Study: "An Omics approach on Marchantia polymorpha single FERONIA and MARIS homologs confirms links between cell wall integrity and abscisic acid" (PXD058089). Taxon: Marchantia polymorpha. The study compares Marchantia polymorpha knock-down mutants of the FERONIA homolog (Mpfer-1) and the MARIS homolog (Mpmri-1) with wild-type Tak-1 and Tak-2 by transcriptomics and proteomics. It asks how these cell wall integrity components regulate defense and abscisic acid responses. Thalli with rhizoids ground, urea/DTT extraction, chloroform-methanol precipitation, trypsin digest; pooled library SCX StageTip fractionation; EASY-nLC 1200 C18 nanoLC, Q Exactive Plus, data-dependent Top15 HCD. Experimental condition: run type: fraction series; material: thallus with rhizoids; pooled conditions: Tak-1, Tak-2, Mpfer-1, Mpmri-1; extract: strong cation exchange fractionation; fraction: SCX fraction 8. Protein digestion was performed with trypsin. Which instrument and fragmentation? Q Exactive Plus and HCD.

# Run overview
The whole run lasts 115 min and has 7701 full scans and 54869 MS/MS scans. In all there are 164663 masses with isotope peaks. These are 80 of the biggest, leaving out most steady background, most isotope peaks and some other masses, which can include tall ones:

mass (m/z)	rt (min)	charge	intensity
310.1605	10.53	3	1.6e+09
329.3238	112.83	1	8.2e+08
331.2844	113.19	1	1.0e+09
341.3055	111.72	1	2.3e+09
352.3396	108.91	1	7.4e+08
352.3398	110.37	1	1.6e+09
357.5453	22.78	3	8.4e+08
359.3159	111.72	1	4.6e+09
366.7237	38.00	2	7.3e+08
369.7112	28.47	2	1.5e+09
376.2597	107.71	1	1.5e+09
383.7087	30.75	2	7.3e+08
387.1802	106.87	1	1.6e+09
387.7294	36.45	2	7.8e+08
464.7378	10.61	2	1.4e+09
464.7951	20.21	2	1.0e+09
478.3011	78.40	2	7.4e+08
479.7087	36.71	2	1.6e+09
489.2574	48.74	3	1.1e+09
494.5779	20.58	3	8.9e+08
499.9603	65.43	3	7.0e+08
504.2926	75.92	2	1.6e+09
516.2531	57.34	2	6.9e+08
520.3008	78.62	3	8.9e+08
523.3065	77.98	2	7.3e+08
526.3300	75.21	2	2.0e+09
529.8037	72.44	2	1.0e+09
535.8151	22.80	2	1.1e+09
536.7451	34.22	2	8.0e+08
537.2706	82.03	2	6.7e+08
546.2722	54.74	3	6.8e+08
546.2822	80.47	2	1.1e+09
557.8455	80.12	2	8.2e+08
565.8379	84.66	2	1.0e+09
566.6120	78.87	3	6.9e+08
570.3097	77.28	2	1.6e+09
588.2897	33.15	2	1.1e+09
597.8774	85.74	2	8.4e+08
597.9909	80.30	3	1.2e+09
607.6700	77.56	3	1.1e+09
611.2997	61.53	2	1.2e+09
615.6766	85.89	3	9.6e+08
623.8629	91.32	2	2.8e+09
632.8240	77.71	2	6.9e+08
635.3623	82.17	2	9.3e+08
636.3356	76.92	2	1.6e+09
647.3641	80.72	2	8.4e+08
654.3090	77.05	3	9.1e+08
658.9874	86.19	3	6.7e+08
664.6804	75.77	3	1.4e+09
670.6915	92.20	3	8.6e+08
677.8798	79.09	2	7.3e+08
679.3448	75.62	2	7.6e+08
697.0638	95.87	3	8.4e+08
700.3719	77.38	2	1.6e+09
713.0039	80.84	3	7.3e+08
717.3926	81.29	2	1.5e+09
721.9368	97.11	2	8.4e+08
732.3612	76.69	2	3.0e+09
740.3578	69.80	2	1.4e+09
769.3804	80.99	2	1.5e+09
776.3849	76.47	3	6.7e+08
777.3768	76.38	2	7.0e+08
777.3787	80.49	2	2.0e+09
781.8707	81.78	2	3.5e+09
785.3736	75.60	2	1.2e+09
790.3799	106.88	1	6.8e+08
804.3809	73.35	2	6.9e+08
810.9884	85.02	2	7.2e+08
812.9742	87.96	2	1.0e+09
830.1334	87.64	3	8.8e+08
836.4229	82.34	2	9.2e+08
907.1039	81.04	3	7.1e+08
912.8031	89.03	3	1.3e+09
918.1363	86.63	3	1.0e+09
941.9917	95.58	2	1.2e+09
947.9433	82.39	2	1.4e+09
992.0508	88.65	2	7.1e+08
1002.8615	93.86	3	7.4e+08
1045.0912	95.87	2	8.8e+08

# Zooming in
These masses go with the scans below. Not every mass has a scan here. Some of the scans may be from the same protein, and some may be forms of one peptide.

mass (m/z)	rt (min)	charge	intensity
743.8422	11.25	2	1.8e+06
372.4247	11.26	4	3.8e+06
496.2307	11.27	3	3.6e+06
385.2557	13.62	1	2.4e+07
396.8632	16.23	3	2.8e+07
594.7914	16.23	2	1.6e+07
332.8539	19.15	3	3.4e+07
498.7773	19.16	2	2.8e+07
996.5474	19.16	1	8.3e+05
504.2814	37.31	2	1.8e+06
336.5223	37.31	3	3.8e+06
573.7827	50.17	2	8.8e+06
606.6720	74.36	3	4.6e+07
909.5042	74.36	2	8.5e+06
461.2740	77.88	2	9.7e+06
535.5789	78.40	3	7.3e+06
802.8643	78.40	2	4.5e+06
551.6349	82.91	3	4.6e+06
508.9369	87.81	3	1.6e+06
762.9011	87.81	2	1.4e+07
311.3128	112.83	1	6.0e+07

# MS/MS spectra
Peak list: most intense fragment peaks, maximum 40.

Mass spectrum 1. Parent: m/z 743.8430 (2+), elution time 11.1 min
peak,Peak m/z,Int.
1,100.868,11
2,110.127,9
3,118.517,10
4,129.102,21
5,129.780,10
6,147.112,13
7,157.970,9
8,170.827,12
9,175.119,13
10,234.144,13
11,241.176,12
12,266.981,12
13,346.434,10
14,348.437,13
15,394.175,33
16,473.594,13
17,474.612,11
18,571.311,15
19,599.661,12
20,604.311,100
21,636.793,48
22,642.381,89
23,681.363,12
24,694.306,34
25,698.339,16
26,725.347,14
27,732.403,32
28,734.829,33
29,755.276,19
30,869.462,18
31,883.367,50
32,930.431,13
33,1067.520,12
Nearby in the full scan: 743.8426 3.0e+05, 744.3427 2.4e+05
Ions assigned: 147.112 -> y1 +K | 234.144 -> y2 +S | 394.175 -> y3 +C[Carbamidomethyl] | 604.311 -> y5 +PL | 732.403 -> y6 +K | 869.462 -> y7 +H | 636.793 -> y10^2+ +C[Carbamidomethyl]DQ | 694.306 -> y11^2+ +D | 755.276 -> b6 | 883.367 -> b7 +K | 129.102 -> y1-H2O | 734.829 -> prec-H2O^2+
Proposed peptide: VDC[Carbamidomethyl]DQHKPLC[Carbamidomethyl]SK 0.99
Protein: protein disulfide-isomerase (AXG93_763s1270, A0A176WRD3)

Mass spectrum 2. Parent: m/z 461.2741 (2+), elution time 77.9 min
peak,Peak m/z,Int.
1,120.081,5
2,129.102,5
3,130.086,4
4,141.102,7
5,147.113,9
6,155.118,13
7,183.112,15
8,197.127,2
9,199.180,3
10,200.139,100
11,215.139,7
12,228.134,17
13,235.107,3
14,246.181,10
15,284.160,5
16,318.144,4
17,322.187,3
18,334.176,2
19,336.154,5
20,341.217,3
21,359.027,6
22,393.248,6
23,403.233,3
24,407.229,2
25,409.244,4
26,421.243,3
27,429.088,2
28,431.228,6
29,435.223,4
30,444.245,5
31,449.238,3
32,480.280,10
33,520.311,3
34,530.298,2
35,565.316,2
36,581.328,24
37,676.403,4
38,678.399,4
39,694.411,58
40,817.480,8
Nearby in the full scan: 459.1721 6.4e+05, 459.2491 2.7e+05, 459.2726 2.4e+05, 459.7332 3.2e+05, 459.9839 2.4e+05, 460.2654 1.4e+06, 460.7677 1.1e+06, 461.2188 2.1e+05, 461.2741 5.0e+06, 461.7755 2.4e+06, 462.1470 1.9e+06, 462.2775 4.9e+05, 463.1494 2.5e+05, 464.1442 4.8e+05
Ions assigned: 147.113 -> y1 +K | 246.181 -> y2 +V | 393.248 -> y3 +F | 480.280 -> y4 +S | 581.328 -> y5 +T | 694.411 -> y6 +L | 228.134 -> b2 +NI | 341.217 -> b3 +L | 129.102 -> y1-H2O | 130.086 -> y1-NH3 | 676.403 -> y6-H2O | 200.139 -> a2 | 197.127 -> int. LT-H2O | 215.139 -> int. LT | 235.107 -> int. SF | 318.144 -> int. TSF-H2O | 334.176 -> int. SFV | 336.154 -> int. TSF | 435.223 -> int. TSFV | 449.238 -> int. LTSF | 120.081 -> immonium F
Proposed peptide: NILTSFVK 0.99
Protein: protein disulfide-isomerase (AXG93_763s1270, A0A176WRD3)

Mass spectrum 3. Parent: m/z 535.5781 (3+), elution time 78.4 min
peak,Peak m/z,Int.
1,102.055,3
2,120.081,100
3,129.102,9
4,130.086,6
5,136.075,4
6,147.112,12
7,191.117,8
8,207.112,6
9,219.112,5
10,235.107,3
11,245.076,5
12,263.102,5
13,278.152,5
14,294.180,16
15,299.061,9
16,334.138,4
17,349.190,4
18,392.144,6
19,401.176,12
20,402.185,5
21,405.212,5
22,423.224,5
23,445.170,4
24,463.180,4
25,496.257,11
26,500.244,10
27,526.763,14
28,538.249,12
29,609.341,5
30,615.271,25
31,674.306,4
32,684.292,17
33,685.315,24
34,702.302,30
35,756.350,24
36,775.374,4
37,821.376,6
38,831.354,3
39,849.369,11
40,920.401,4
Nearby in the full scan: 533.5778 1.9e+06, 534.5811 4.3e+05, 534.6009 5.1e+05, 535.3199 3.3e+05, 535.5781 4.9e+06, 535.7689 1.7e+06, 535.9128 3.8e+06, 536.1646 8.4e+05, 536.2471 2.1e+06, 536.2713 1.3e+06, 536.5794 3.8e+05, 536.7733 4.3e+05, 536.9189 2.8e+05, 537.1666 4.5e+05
Ions assigned: 147.112 -> y1 +K | 294.180 -> y2 +F | 423.224 -> y3 +E | 538.249 -> y4 +D | 685.315 -> y5 +F | 756.350 -> y6 +A | 402.185 -> y10^3+ | 401.176 -> b3 +RDE | 500.244 -> b4 +V | 615.271 -> b5 +D | 702.302 -> b6 +S | 849.369 -> b7 +F | 920.401 -> b8 +A | 129.102 -> y1-H2O | 130.086 -> y1-NH3 | 405.212 -> y3-H2O | 684.292 -> b6-H2O | 831.354 -> b7-H2O | 674.306 -> a6 | 821.376 -> a7 | 191.117 -> int. FA-CO | 207.112 -> int. SF-CO | 219.112 -> int. FA | 235.107 -> int. SF | 245.076 -> int. DE | 263.102 -> int. FD | 334.138 -> int. AFD | 392.144 -> int. FDE | 463.180 -> int. AFDE | 102.055 -> immonium E | 120.081 -> immonium F
Proposed peptide: RDEVDSFAFDEFK 0.99
Protein: Caltractin (AXG93_4461s1610, A0A176WPY9)

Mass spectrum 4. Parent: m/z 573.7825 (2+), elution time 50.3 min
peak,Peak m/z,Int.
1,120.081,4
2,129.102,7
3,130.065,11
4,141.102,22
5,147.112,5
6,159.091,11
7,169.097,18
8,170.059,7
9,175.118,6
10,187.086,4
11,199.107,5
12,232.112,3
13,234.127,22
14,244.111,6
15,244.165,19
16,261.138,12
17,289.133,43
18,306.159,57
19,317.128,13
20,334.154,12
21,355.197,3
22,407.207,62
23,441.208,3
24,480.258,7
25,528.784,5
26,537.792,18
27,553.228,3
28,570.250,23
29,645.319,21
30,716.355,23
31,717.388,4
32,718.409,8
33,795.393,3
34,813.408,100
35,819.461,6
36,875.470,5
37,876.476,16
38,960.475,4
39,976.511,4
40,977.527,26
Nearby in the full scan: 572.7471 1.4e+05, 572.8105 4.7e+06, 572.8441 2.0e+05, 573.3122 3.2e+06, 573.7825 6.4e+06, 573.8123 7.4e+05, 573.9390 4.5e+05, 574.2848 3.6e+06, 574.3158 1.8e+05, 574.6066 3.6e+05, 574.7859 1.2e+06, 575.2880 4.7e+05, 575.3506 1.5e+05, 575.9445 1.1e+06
Ions assigned: 147.112 -> y1 +K | 244.165 -> y2 +P | 645.319 -> y6 | 716.355 -> y7 +A | 813.408 -> y8 +P | 407.207 -> y8^2+ | 960.475 -> y9 +F | 334.154 -> b2 +WF | 129.102 -> y1-H2O | 355.197 -> y3-H2O | 795.393 -> y8-H2O | 306.159 -> a2 | 141.102 -> int. PA-CO | 169.097 -> int. PA | 441.208 -> int. PAGSQ | 570.250 -> int. PAGSQE | 120.081 -> immonium F | 159.091 -> immonium W
Proposed peptide: WFPAGSQEPK 0.99
Protein: protein disulfide-isomerase (AXG93_763s1270, A0A176WRD3)

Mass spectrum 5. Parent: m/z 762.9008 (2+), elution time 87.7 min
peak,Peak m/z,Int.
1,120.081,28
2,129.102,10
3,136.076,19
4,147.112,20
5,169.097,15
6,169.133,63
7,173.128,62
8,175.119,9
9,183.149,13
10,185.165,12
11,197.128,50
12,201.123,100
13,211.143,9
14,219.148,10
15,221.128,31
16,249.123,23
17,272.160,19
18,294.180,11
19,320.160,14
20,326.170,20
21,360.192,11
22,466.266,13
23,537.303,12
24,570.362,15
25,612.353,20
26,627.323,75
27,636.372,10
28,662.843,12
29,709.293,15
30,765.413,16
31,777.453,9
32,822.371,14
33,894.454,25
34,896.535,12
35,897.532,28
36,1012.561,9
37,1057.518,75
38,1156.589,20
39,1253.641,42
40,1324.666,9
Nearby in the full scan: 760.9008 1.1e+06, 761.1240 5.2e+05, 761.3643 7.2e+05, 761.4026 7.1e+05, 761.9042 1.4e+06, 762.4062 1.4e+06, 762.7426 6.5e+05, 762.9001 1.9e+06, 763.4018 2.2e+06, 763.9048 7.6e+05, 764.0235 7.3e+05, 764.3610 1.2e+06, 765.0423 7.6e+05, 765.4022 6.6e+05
Ions assigned: 147.112 -> y1 +K | 294.180 -> y2 +F | 466.266 -> y4 +TA | 537.303 -> y5 +A | 636.372 -> y6 +V | 765.413 -> y7 +E | 894.454 -> y8 +E | 1057.518 -> y9 +Y | 1156.589 -> y10 +V | 1253.641 -> y11 +P | 627.323 -> y11^2+ | 1324.666 -> y12 +A | 662.843 -> y12^2+ | 201.123 -> b2 +SL | 272.160 -> b3 +A | 129.102 -> y1-H2O | 173.128 -> a2 | 169.097 -> int. AP | 169.133 -> int. PV-CO | 197.128 -> int. PV | 320.160 -> int. TAF | 360.192 -> int. PVY | 120.081 -> immonium F | 136.076 -> immonium Y
Proposed peptide: SLAPVYEEVATAFK 0.99
Protein: protein disulfide-isomerase (AXG93_763s1270, A0A176WRD3)

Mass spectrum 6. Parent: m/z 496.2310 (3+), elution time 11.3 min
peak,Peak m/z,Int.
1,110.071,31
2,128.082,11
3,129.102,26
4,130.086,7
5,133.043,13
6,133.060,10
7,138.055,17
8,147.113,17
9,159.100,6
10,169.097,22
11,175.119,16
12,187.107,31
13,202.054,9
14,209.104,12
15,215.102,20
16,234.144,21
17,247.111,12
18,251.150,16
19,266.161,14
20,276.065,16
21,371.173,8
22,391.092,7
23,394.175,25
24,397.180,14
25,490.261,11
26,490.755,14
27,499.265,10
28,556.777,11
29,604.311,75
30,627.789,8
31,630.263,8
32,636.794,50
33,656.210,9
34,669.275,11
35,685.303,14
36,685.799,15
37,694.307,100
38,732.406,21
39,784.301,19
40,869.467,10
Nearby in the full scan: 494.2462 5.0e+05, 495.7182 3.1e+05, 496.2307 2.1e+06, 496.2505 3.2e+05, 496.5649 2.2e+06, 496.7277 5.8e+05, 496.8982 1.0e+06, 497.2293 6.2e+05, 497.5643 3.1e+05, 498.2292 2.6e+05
The same neutral mass as scan 1, at another charge and at about the same time. The peaks in common include that scan's y1, y2, y3, y5, y6, y7, y10^2+ and y11^2+.
Ions assigned: 147.113 -> y1 +K | 234.144 -> y2 +S | 394.175 -> y3 +C[Carbamidomethyl] | 604.311 -> y5 +PL | 732.406 -> y6 +K | 869.467 -> y7 +H | 499.265 -> y8^2+ +Q | 556.777 -> y9^2+ +D | 636.794 -> y10^2+ +C[Carbamidomethyl] | 694.307 -> y11^2+ +D | 215.102 -> b2 +VD | 129.102 -> y1-H2O | 130.086 -> y1-NH3 | 490.261 -> y8-H2O^2+ | 490.755 -> y8-NH3^2+ | 627.789 -> y10-H2O^2+ | 685.303 -> y11-H2O^2+ | 685.799 -> y11-NH3^2+ | 187.107 -> a2 | 266.161 -> int. HK | 276.065 -> int. DC[Carbamidomethyl] | 371.173 -> int. PLC[Carbamidomethyl] | 391.092 -> int. DC[Carbamidomethyl]D | 110.071 -> immonium H | 133.043 -> immonium C(cam)
Proposed peptide: VDC[Carbamidomethyl]DQHKPLC[Carbamidomethyl]SK 0.99
Protein: protein disulfide-isomerase (AXG93_763s1270, A0A176WRD3)

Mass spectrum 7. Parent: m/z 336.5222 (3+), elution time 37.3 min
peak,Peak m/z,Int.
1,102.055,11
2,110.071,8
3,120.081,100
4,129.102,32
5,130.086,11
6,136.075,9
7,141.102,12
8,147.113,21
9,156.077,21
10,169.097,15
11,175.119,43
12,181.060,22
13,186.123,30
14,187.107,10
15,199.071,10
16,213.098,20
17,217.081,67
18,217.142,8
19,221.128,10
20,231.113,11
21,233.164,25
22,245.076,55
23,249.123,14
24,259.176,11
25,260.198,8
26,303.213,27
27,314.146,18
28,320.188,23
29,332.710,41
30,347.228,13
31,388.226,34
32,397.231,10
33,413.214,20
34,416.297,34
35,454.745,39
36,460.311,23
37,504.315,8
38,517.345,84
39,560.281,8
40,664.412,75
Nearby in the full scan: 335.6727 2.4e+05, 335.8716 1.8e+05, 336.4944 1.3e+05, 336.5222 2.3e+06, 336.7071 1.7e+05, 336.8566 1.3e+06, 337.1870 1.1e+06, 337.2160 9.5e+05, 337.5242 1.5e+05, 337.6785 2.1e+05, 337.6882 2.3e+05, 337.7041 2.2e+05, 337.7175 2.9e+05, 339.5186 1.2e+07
Ions assigned: 175.119 -> y1 +R | 303.213 -> y2 +K | 416.297 -> y3 +I | 517.345 -> y4 +T | 259.176 -> y4^2+ | 664.412 -> y5 +F | 332.710 -> y5^2+ | 397.231 -> y6^2+ +E | 454.745 -> y7^2+ +D | 388.226 -> y6-H2O^2+ | 187.107 -> a2 | 217.081 -> int. DE-CO | 221.128 -> int. FT-CO | 231.113 -> int. FT-H2O | 245.076 -> int. DE | 249.123 -> int. FT | 102.055 -> immonium E | 120.081 -> immonium F
Proposed peptide: VDEFTIKR 0.99
Protein: protein disulfide-isomerase (AXG93_763s1270, A0A176WRD3)

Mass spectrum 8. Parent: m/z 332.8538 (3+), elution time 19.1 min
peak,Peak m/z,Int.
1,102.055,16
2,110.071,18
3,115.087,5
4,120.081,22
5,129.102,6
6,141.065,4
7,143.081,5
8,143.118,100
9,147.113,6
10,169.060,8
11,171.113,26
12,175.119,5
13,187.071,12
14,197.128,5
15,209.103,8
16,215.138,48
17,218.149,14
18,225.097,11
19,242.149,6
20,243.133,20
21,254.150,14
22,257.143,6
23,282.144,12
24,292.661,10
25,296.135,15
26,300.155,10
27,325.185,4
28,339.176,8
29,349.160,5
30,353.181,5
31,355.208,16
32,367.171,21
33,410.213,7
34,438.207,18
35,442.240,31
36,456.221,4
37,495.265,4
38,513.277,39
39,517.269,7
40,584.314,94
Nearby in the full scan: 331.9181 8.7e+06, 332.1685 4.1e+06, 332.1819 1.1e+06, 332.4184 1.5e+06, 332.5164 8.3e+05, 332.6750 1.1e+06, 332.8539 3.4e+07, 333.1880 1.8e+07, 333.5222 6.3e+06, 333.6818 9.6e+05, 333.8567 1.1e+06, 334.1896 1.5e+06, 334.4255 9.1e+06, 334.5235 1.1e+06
Ions assigned: 147.113 -> y1 +K | 218.149 -> y2 +A | 355.208 -> y3 +H | 442.240 -> y4 +S | 513.277 -> y5 +A | 257.143 -> y5^2+ | 584.314 -> y6 +A | 292.661 -> y6^2+ | 243.133 -> b2 +LE | 300.155 -> b3 +G | 129.102 -> y1-H2O | 495.265 -> y5-H2O | 282.144 -> b3-H2O | 215.138 -> a2 | 115.087 -> int. AA-CO | 143.081 -> int. AA | 143.118 -> int. GI-CO | 169.060 -> int. EG-H2O | 171.113 -> int. GI | 187.071 -> int. EG | 209.103 -> int. HA | 225.097 -> int. SH | 242.149 -> int. GIA | 296.135 -> int. ASH | 367.171 -> int. AASH | 102.055 -> immonium E | 110.071 -> immonium H
Proposed peptide: LEGIAASHAK 0.99
Protein: protein disulfide-isomerase (AXG93_763s1270, A0A176WRD3)

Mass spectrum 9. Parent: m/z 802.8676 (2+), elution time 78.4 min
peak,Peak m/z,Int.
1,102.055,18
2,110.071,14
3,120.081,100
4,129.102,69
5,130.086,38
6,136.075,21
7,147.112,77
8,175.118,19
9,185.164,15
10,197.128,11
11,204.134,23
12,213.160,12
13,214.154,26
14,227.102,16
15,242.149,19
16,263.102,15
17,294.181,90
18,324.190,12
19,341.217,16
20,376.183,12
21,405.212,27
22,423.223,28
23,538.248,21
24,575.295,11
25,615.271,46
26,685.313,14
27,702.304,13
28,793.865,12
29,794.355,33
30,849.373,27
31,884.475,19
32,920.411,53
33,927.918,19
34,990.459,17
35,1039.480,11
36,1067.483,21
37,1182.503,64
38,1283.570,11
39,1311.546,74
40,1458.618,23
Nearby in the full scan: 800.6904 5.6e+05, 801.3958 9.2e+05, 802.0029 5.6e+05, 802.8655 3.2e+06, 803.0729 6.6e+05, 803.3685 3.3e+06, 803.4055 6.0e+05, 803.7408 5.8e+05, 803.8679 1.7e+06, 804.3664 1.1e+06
Same neutral mass as scan 3, in a different charge state and at about the same time. The peaks in common include scan 3's b6, b7, b8, y1, y2, y3, y4 and y5.
Ions assigned: 147.112 -> y1 +K | 294.181 -> y2 +F | 423.223 -> y3 +E | 538.248 -> y4 +D | 685.313 -> y5 +F | 990.459 -> y8 +SFA | 615.271 -> b5 | 702.304 -> b6 +S | 849.373 -> b7 +F | 920.411 -> b8 +A | 1067.483 -> b9 +F | 1182.503 -> b10 +D | 1311.546 -> b11 +E | 1458.618 -> b12 +F | 129.102 -> y1-H2O | 130.086 -> y1-NH3 | 405.212 -> y3-H2O | 1039.480 -> a9 | 793.865 -> prec-H2O^2+ | 794.355 -> prec-NH3^2+ | 263.102 -> int. FD | 102.055 -> immonium E | 120.081 -> immonium F
Proposed peptide: RDEVDSFAFDEFK 0.99
Protein: Caltractin (AXG93_4461s1610, A0A176WPY9)

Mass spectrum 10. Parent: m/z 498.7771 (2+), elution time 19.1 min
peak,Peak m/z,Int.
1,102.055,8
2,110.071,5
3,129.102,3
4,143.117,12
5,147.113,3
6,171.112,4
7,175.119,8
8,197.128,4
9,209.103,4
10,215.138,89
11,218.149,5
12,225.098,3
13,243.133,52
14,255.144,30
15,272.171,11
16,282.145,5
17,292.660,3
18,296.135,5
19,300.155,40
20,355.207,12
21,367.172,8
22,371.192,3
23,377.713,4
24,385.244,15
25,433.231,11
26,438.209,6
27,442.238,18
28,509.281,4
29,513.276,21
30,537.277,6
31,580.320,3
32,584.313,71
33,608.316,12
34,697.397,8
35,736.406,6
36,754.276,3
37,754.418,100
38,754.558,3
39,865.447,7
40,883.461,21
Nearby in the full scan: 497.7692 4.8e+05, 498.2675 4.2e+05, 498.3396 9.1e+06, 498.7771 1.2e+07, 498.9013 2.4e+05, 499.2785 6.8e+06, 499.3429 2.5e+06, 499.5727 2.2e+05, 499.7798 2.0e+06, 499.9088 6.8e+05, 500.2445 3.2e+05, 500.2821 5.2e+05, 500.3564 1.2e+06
The same neutral mass as scan 8, in a different charge state and at about the same time. The peaks in common include that scan's b3, y1, y2, y3, y4, y5, y6 and y6^2+.
Ions assigned: 147.113 -> y1 +K | 218.149 -> y2 +A | 355.207 -> y3 +H | 442.238 -> y4 +S | 513.276 -> y5 +A | 584.313 -> y6 +A | 292.660 -> y6^2+ | 697.397 -> y7 +I | 754.418 -> y8 +G | 377.713 -> y8^2+ | 883.461 -> y9 +E | 243.133 -> b2 +LE | 300.155 -> b3 +G | 129.102 -> y1-H2O | 736.406 -> y8-H2O | 865.447 -> y9-H2O | 433.231 -> y9-H2O^2+ | 282.145 -> b3-H2O | 215.138 -> a2 | 143.117 -> int. GI-CO | 171.112 -> int. GI | 209.103 -> int. HA | 225.098 -> int. SH | 296.135 -> int. ASH | 367.172 -> int. AASH | 371.192 -> int. EGIA | 102.055 -> immonium E | 110.071 -> immonium H
Proposed peptide: LEGIAASHAK 0.99
Protein: protein disulfide-isomerase (AXG93_763s1270, A0A176WRD3)

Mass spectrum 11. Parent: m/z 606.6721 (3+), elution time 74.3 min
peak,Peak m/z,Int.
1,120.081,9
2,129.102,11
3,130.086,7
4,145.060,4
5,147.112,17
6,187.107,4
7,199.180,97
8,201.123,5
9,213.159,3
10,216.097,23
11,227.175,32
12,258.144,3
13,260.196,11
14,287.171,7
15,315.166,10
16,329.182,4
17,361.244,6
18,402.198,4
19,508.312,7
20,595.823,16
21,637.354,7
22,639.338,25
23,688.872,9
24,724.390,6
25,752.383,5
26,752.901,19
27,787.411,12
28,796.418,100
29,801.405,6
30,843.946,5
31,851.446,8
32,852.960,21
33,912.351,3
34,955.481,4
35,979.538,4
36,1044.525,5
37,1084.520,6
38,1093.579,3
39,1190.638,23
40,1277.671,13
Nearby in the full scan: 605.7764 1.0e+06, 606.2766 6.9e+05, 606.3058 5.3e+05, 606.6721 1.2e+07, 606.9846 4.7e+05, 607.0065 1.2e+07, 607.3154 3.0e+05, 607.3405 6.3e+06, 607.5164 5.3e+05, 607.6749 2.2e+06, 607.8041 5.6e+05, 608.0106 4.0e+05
Ions assigned: 147.112 -> y1 +K | 260.196 -> y2 +I | 361.244 -> y3 +T | 508.312 -> y4 +F | 637.354 -> y5 +E | 752.383 -> y6 +D | 851.446 -> y7 +V | 979.538 -> y8 +K | 1093.579 -> y9 +N | 1190.638 -> y10 +P | 595.823 -> y10^2+ | 1277.671 -> y11 +S | 639.338 -> y11^2+ | 688.872 -> y12^2+ +V | 724.390 -> y13^2+ +A | 752.901 -> y14^2+ +G | 796.418 -> y15^2+ +S | 852.960 -> y16^2+ +L | 227.175 -> b2 +IL | 129.102 -> y1-H2O | 130.086 -> y1-NH3 | 787.411 -> y15-H2O^2+ | 199.180 -> a2 | 145.060 -> int. SG | 187.107 -> int. VS | 201.123 -> int. LS | 216.097 -> int. SGA | 258.144 -> int. LSG | 315.166 -> int. SGAV | 329.182 -> int. LSGA | 120.081 -> immonium F
Proposed peptide: ILSGAVSPNKVDEFTIK 0.99
Protein: protein disulfide-isomerase (AXG93_763s1270, A0A176WRD3)

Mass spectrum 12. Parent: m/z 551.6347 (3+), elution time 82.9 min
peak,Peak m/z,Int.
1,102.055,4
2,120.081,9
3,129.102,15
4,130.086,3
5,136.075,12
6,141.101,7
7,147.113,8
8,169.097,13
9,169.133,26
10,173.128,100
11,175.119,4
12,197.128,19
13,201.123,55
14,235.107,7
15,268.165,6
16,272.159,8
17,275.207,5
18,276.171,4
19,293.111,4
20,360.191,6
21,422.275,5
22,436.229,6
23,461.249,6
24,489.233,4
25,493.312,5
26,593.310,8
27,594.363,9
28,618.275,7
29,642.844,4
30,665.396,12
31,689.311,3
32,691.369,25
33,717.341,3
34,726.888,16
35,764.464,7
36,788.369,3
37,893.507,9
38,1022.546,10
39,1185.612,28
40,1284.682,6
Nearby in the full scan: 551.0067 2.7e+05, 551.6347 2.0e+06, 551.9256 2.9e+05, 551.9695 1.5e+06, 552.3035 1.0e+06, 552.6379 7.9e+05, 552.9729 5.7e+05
Relative to scan 5, the neutral mass is about 128.10 Da heavier. The peaks in common include scan 5's b2, b3 and y1. Moved by the same mass: scan 5's y2 to 422.275 (y3 here), y4 to 594.363 (y5 here), y5 to 665.396 (y6 here), y6 to 764.464 (y7 here), y7 to 893.507 (y8 here).
Ions assigned: 147.113 -> y1 +K | 275.207 -> y2 +K | 422.275 -> y3 +F | 493.312 -> y4 +A | 594.363 -> y5 +T | 665.396 -> y6 +A | 764.464 -> y7 +V | 893.507 -> y8 +E | 1022.546 -> y9 +E | 1185.612 -> y10 +Y | 593.310 -> y10^2+ | 1284.682 -> y11 +V | 642.844 -> y11^2+ | 691.369 -> y12^2+ +P | 461.249 -> y12^3+ | 726.888 -> y13^2+ +A | 201.123 -> b2 +SL | 272.159 -> b3 +A | 129.102 -> y1-H2O | 130.086 -> y1-NH3 | 173.128 -> a2 | 141.101 -> int. AP-CO | 169.097 -> int. AP | 169.133 -> int. PV-CO | 197.128 -> int. PV | 268.165 -> int. APV | 276.171 -> int. FK | 293.111 -> int. YE | 360.191 -> int. PVY | 489.233 -> int. PVYE | 618.275 -> int. PVYEE | 717.341 -> int. PVYEEV | 102.055 -> immonium E | 120.081 -> immonium F | 136.075 -> immonium Y
Proposed peptide: SLAPVYEEVATAFKK 0.99
Protein: protein disulfide-isomerase (AXG93_763s1270, A0A176WRD3)

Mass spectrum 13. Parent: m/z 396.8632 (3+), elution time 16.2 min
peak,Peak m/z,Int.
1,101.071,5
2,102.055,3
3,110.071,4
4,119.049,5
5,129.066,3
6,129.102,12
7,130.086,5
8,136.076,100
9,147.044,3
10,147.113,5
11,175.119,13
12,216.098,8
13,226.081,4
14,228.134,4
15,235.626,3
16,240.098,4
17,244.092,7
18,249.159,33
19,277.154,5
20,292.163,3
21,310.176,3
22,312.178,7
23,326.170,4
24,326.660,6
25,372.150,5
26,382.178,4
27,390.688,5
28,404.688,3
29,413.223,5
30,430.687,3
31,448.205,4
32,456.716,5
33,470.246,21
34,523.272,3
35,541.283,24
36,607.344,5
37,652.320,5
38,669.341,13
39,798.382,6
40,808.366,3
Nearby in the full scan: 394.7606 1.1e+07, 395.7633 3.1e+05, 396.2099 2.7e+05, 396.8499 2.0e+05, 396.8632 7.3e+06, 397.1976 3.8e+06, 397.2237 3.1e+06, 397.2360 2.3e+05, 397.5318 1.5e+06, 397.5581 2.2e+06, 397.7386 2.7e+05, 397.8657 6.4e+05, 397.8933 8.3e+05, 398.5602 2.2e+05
Ions assigned: 175.119 -> y1 +R | 312.178 -> y2 +H | 413.223 -> y3 +T | 470.246 -> y4 +G | 235.626 -> y4^2+ | 541.283 -> y5 +A | 669.341 -> y6 +Q | 798.382 -> y7 +E | 456.716 -> y8^2+ +N | 277.154 -> b2 +YL | 523.272 -> y5-H2O | 652.320 -> y6-NH3 | 326.170 -> y6-H2O^2+ | 326.660 -> y6-NH3^2+ | 390.688 -> y7-H2O^2+ | 448.205 -> y8-NH3^2+ | 249.159 -> a2 | 129.066 -> int. AG | 216.098 -> int. NE-CO | 226.081 -> int. NE-H2O | 228.134 -> int. LN | 244.092 -> int. NE | 372.150 -> int. NEQ | 101.071 -> immonium Q | 102.055 -> immonium E | 110.071 -> immonium H | 136.076 -> immonium Y
Proposed peptide: YLNEQAGTHR 0.99
Protein: protein disulfide-isomerase (AXG93_763s1270, A0A176WRD3)

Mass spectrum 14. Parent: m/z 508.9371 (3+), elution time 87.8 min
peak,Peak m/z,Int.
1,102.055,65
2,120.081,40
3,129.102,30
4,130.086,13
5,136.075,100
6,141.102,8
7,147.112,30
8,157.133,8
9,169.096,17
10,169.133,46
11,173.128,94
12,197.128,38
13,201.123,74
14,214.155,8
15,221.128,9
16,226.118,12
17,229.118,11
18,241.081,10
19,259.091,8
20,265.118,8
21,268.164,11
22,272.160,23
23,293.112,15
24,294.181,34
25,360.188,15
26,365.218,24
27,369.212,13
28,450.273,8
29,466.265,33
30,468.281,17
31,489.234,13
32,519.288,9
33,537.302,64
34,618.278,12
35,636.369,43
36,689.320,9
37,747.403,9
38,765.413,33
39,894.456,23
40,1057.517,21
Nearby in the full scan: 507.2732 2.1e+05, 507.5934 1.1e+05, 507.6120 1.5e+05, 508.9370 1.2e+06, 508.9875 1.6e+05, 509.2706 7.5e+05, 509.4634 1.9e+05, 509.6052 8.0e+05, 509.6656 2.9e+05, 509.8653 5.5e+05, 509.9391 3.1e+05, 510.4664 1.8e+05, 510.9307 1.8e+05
The same neutral mass as scan 5, at another charge and at about the same time. Recurring here: scan 5's y1, y2, y4, y5, y6, y7, y8 and y9.
Ions assigned: 147.112 -> y1 +K | 294.181 -> y2 +F | 365.218 -> y3 +A | 466.265 -> y4 +T | 537.302 -> y5 +A | 636.369 -> y6 +V | 765.413 -> y7 +E | 894.456 -> y8 +E | 1057.517 -> y9 +Y | 201.123 -> b2 +SL | 272.160 -> b3 +A | 369.212 -> b4 +P | 468.281 -> b5 +V | 129.102 -> y1-H2O | 130.086 -> y1-NH3 | 519.288 -> y5-H2O | 747.403 -> y7-H2O | 450.273 -> b5-H2O | 173.128 -> a2 | 141.102 -> int. AP-CO | 169.096 -> int. AP | 169.133 -> int. PV-CO | 197.128 -> int. PV | 229.118 -> int. EV | 241.081 -> int. EE-H2O | 259.091 -> int. EE | 265.118 -> int. YE-CO | 268.164 -> int. APV | 293.112 -> int. YE | 360.188 -> int. PVY | 489.234 -> int. PVYE | 618.278 -> int. PVYEE | 102.055 -> immonium E | 120.081 -> immonium F | 136.075 -> immonium Y
Proposed peptide: SLAPVYEEVATAFK 0.99
Protein: protein disulfide-isomerase (AXG93_763s1270, A0A176WRD3)

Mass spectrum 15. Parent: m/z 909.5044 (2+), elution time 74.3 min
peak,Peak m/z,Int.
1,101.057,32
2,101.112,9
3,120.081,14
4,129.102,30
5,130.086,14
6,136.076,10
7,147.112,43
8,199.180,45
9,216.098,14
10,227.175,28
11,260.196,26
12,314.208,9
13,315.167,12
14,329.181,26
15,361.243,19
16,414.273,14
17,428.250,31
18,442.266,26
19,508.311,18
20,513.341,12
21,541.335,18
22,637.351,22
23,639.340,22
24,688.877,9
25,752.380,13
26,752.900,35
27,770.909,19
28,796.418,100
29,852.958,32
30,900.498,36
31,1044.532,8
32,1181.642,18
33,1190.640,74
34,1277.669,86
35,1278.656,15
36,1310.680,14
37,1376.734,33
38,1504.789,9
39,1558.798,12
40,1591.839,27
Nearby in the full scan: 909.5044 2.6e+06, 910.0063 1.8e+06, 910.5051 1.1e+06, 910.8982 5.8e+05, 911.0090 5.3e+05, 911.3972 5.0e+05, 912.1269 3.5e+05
The same neutral mass as scan 11, in a different charge state and at about the same time. Shared peaks include scan 11's y6, y10, y11, y11^2+, y12^2+, y14^2+, y15^2+ and y16^2+.
Ions assigned: 147.112 -> y1 +K | 260.196 -> y2 +I | 361.243 -> y3 +T | 508.311 -> y4 +F | 637.351 -> y5 +E | 752.380 -> y6 +D | 1190.640 -> y10 | 1277.669 -> y11 +S | 639.340 -> y11^2+ | 1376.734 -> y12 +V | 688.877 -> y12^2+ | 1504.789 -> y14 +GA | 752.900 -> y14^2+ | 1591.839 -> y15 +S | 796.418 -> y15^2+ | 852.958 -> y16^2+ +L | 227.175 -> b2 +IL | 314.208 -> b3 +S | 442.266 -> b5 +GA | 541.335 -> b6 +V | 1181.642 -> b12 | 1310.680 -> b13 +E | 1558.798 -> b15 +FT | 129.102 -> y1-H2O | 130.086 -> y1-NH3 | 770.909 -> b15-H2O^2+ | 199.180 -> a2 | 414.273 -> a5 | 513.341 -> a6 | 900.498 -> prec-H2O^2+ | 216.098 -> int. SGA | 315.167 -> int. SGAV | 329.181 -> int. LSGA | 120.081 -> immonium F
Proposed peptide: ILSGAVSPNKVDEFTIK 0.99
Protein: protein disulfide-isomerase (AXG93_763s1270, A0A176WRD3)

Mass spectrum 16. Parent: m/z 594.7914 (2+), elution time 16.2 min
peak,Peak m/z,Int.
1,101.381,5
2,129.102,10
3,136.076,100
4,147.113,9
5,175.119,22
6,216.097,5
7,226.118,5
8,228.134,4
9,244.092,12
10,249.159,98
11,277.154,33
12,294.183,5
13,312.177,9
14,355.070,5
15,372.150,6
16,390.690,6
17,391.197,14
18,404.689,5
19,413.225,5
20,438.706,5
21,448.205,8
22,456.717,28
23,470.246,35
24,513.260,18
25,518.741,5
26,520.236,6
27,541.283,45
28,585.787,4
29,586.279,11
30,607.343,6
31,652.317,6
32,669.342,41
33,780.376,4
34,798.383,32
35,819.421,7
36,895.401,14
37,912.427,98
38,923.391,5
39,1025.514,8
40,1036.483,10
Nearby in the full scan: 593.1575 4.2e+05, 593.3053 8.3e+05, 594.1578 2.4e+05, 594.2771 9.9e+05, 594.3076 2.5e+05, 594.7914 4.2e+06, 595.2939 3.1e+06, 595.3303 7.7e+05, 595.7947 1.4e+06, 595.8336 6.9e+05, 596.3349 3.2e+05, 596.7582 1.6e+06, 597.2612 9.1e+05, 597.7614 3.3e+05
Same neutral mass as scan 13, in a different charge state and at about the same time. The peaks in common include that scan's y1, y2, y3, y4, y5, y6, y7 and y8^2+.
Ions assigned: 175.119 -> y1 +R | 312.177 -> y2 +H | 413.225 -> y3 +T | 470.246 -> y4 +G | 541.283 -> y5 +A | 669.342 -> y6 +Q | 798.383 -> y7 +E | 912.427 -> y8 +N | 456.717 -> y8^2+ | 1025.514 -> y9 +L | 513.260 -> y9^2+ | 277.154 -> b2 +YL | 391.197 -> b3 +N | 520.236 -> b4 +E | 652.317 -> y6-NH3 | 780.376 -> y7-H2O | 390.690 -> y7-H2O^2+ | 895.401 -> y8-NH3 | 448.205 -> y8-NH3^2+ | 249.159 -> a2 | 585.787 -> prec-H2O^2+ | 586.279 -> prec-NH3^2+ | 216.097 -> int. NE-CO | 228.134 -> int. LN | 244.092 -> int. NE | 372.150 -> int. NEQ | 136.076 -> immonium Y
Proposed peptide: YLNEQAGTHR 0.99
Protein: protein disulfide-isomerase (AXG93_763s1270, A0A176WRD3)

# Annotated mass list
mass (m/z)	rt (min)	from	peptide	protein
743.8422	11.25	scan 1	VDC[Carbamidomethyl]DQHKPLC[Carbamidomethyl]SK	protein disulfide-isomerase (A0A176WRD3)
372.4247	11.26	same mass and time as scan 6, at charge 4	VDC[Carbamidomethyl]DQHKPLC[Carbamidomethyl]SK	protein disulfide-isomerase (A0A176WRD3)
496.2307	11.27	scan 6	VDC[Carbamidomethyl]DQHKPLC[Carbamidomethyl]SK	protein disulfide-isomerase (A0A176WRD3)
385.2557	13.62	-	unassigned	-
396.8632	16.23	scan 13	YLNEQAGTHR	protein disulfide-isomerase (A0A176WRD3)
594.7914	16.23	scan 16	YLNEQAGTHR	protein disulfide-isomerase (A0A176WRD3)
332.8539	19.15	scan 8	LEGIAASHAK	protein disulfide-isomerase (A0A176WRD3)
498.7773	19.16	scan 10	LEGIAASHAK	protein disulfide-isomerase (A0A176WRD3)
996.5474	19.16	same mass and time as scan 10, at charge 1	LEGIAASHAK	protein disulfide-isomerase (A0A176WRD3)
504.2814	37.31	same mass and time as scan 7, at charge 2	VDEFTIKR	protein disulfide-isomerase (A0A176WRD3)
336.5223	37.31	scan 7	VDEFTIKR	protein disulfide-isomerase (A0A176WRD3)
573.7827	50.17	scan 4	WFPAGSQEPK	protein disulfide-isomerase (A0A176WRD3)
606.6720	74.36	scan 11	ILSGAVSPNKVDEFTIK	protein disulfide-isomerase (A0A176WRD3)
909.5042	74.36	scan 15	ILSGAVSPNKVDEFTIK	protein disulfide-isomerase (A0A176WRD3)
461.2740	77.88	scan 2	NILTSFVK	protein disulfide-isomerase (A0A176WRD3)
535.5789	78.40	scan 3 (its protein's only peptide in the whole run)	RDEVDSFAFDEFK	Caltractin (A0A176WPY9) (rests on one peptide)
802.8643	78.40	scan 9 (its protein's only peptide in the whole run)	RDEVDSFAFDEFK	Caltractin (A0A176WPY9) (rests on one peptide)
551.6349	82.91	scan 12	SLAPVYEEVATAFKK	protein disulfide-isomerase (A0A176WRD3)
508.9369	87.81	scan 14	SLAPVYEEVATAFK	protein disulfide-isomerase (A0A176WRD3)
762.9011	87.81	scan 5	SLAPVYEEVATAFK	protein disulfide-isomerase (A0A176WRD3)
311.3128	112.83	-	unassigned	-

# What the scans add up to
- Scans 1, 2, 4, 5, 6, 7, 8, 10, 11, 12, 13, 14, 15 and 16: 9 peptides of protein disulfide-isomerase (AXG93_763s1270, A0A176WRD3). These scans cover residues 84-95, 106-115, 180-194, 248-257, 302-311 and 338-363 of its 365 residues.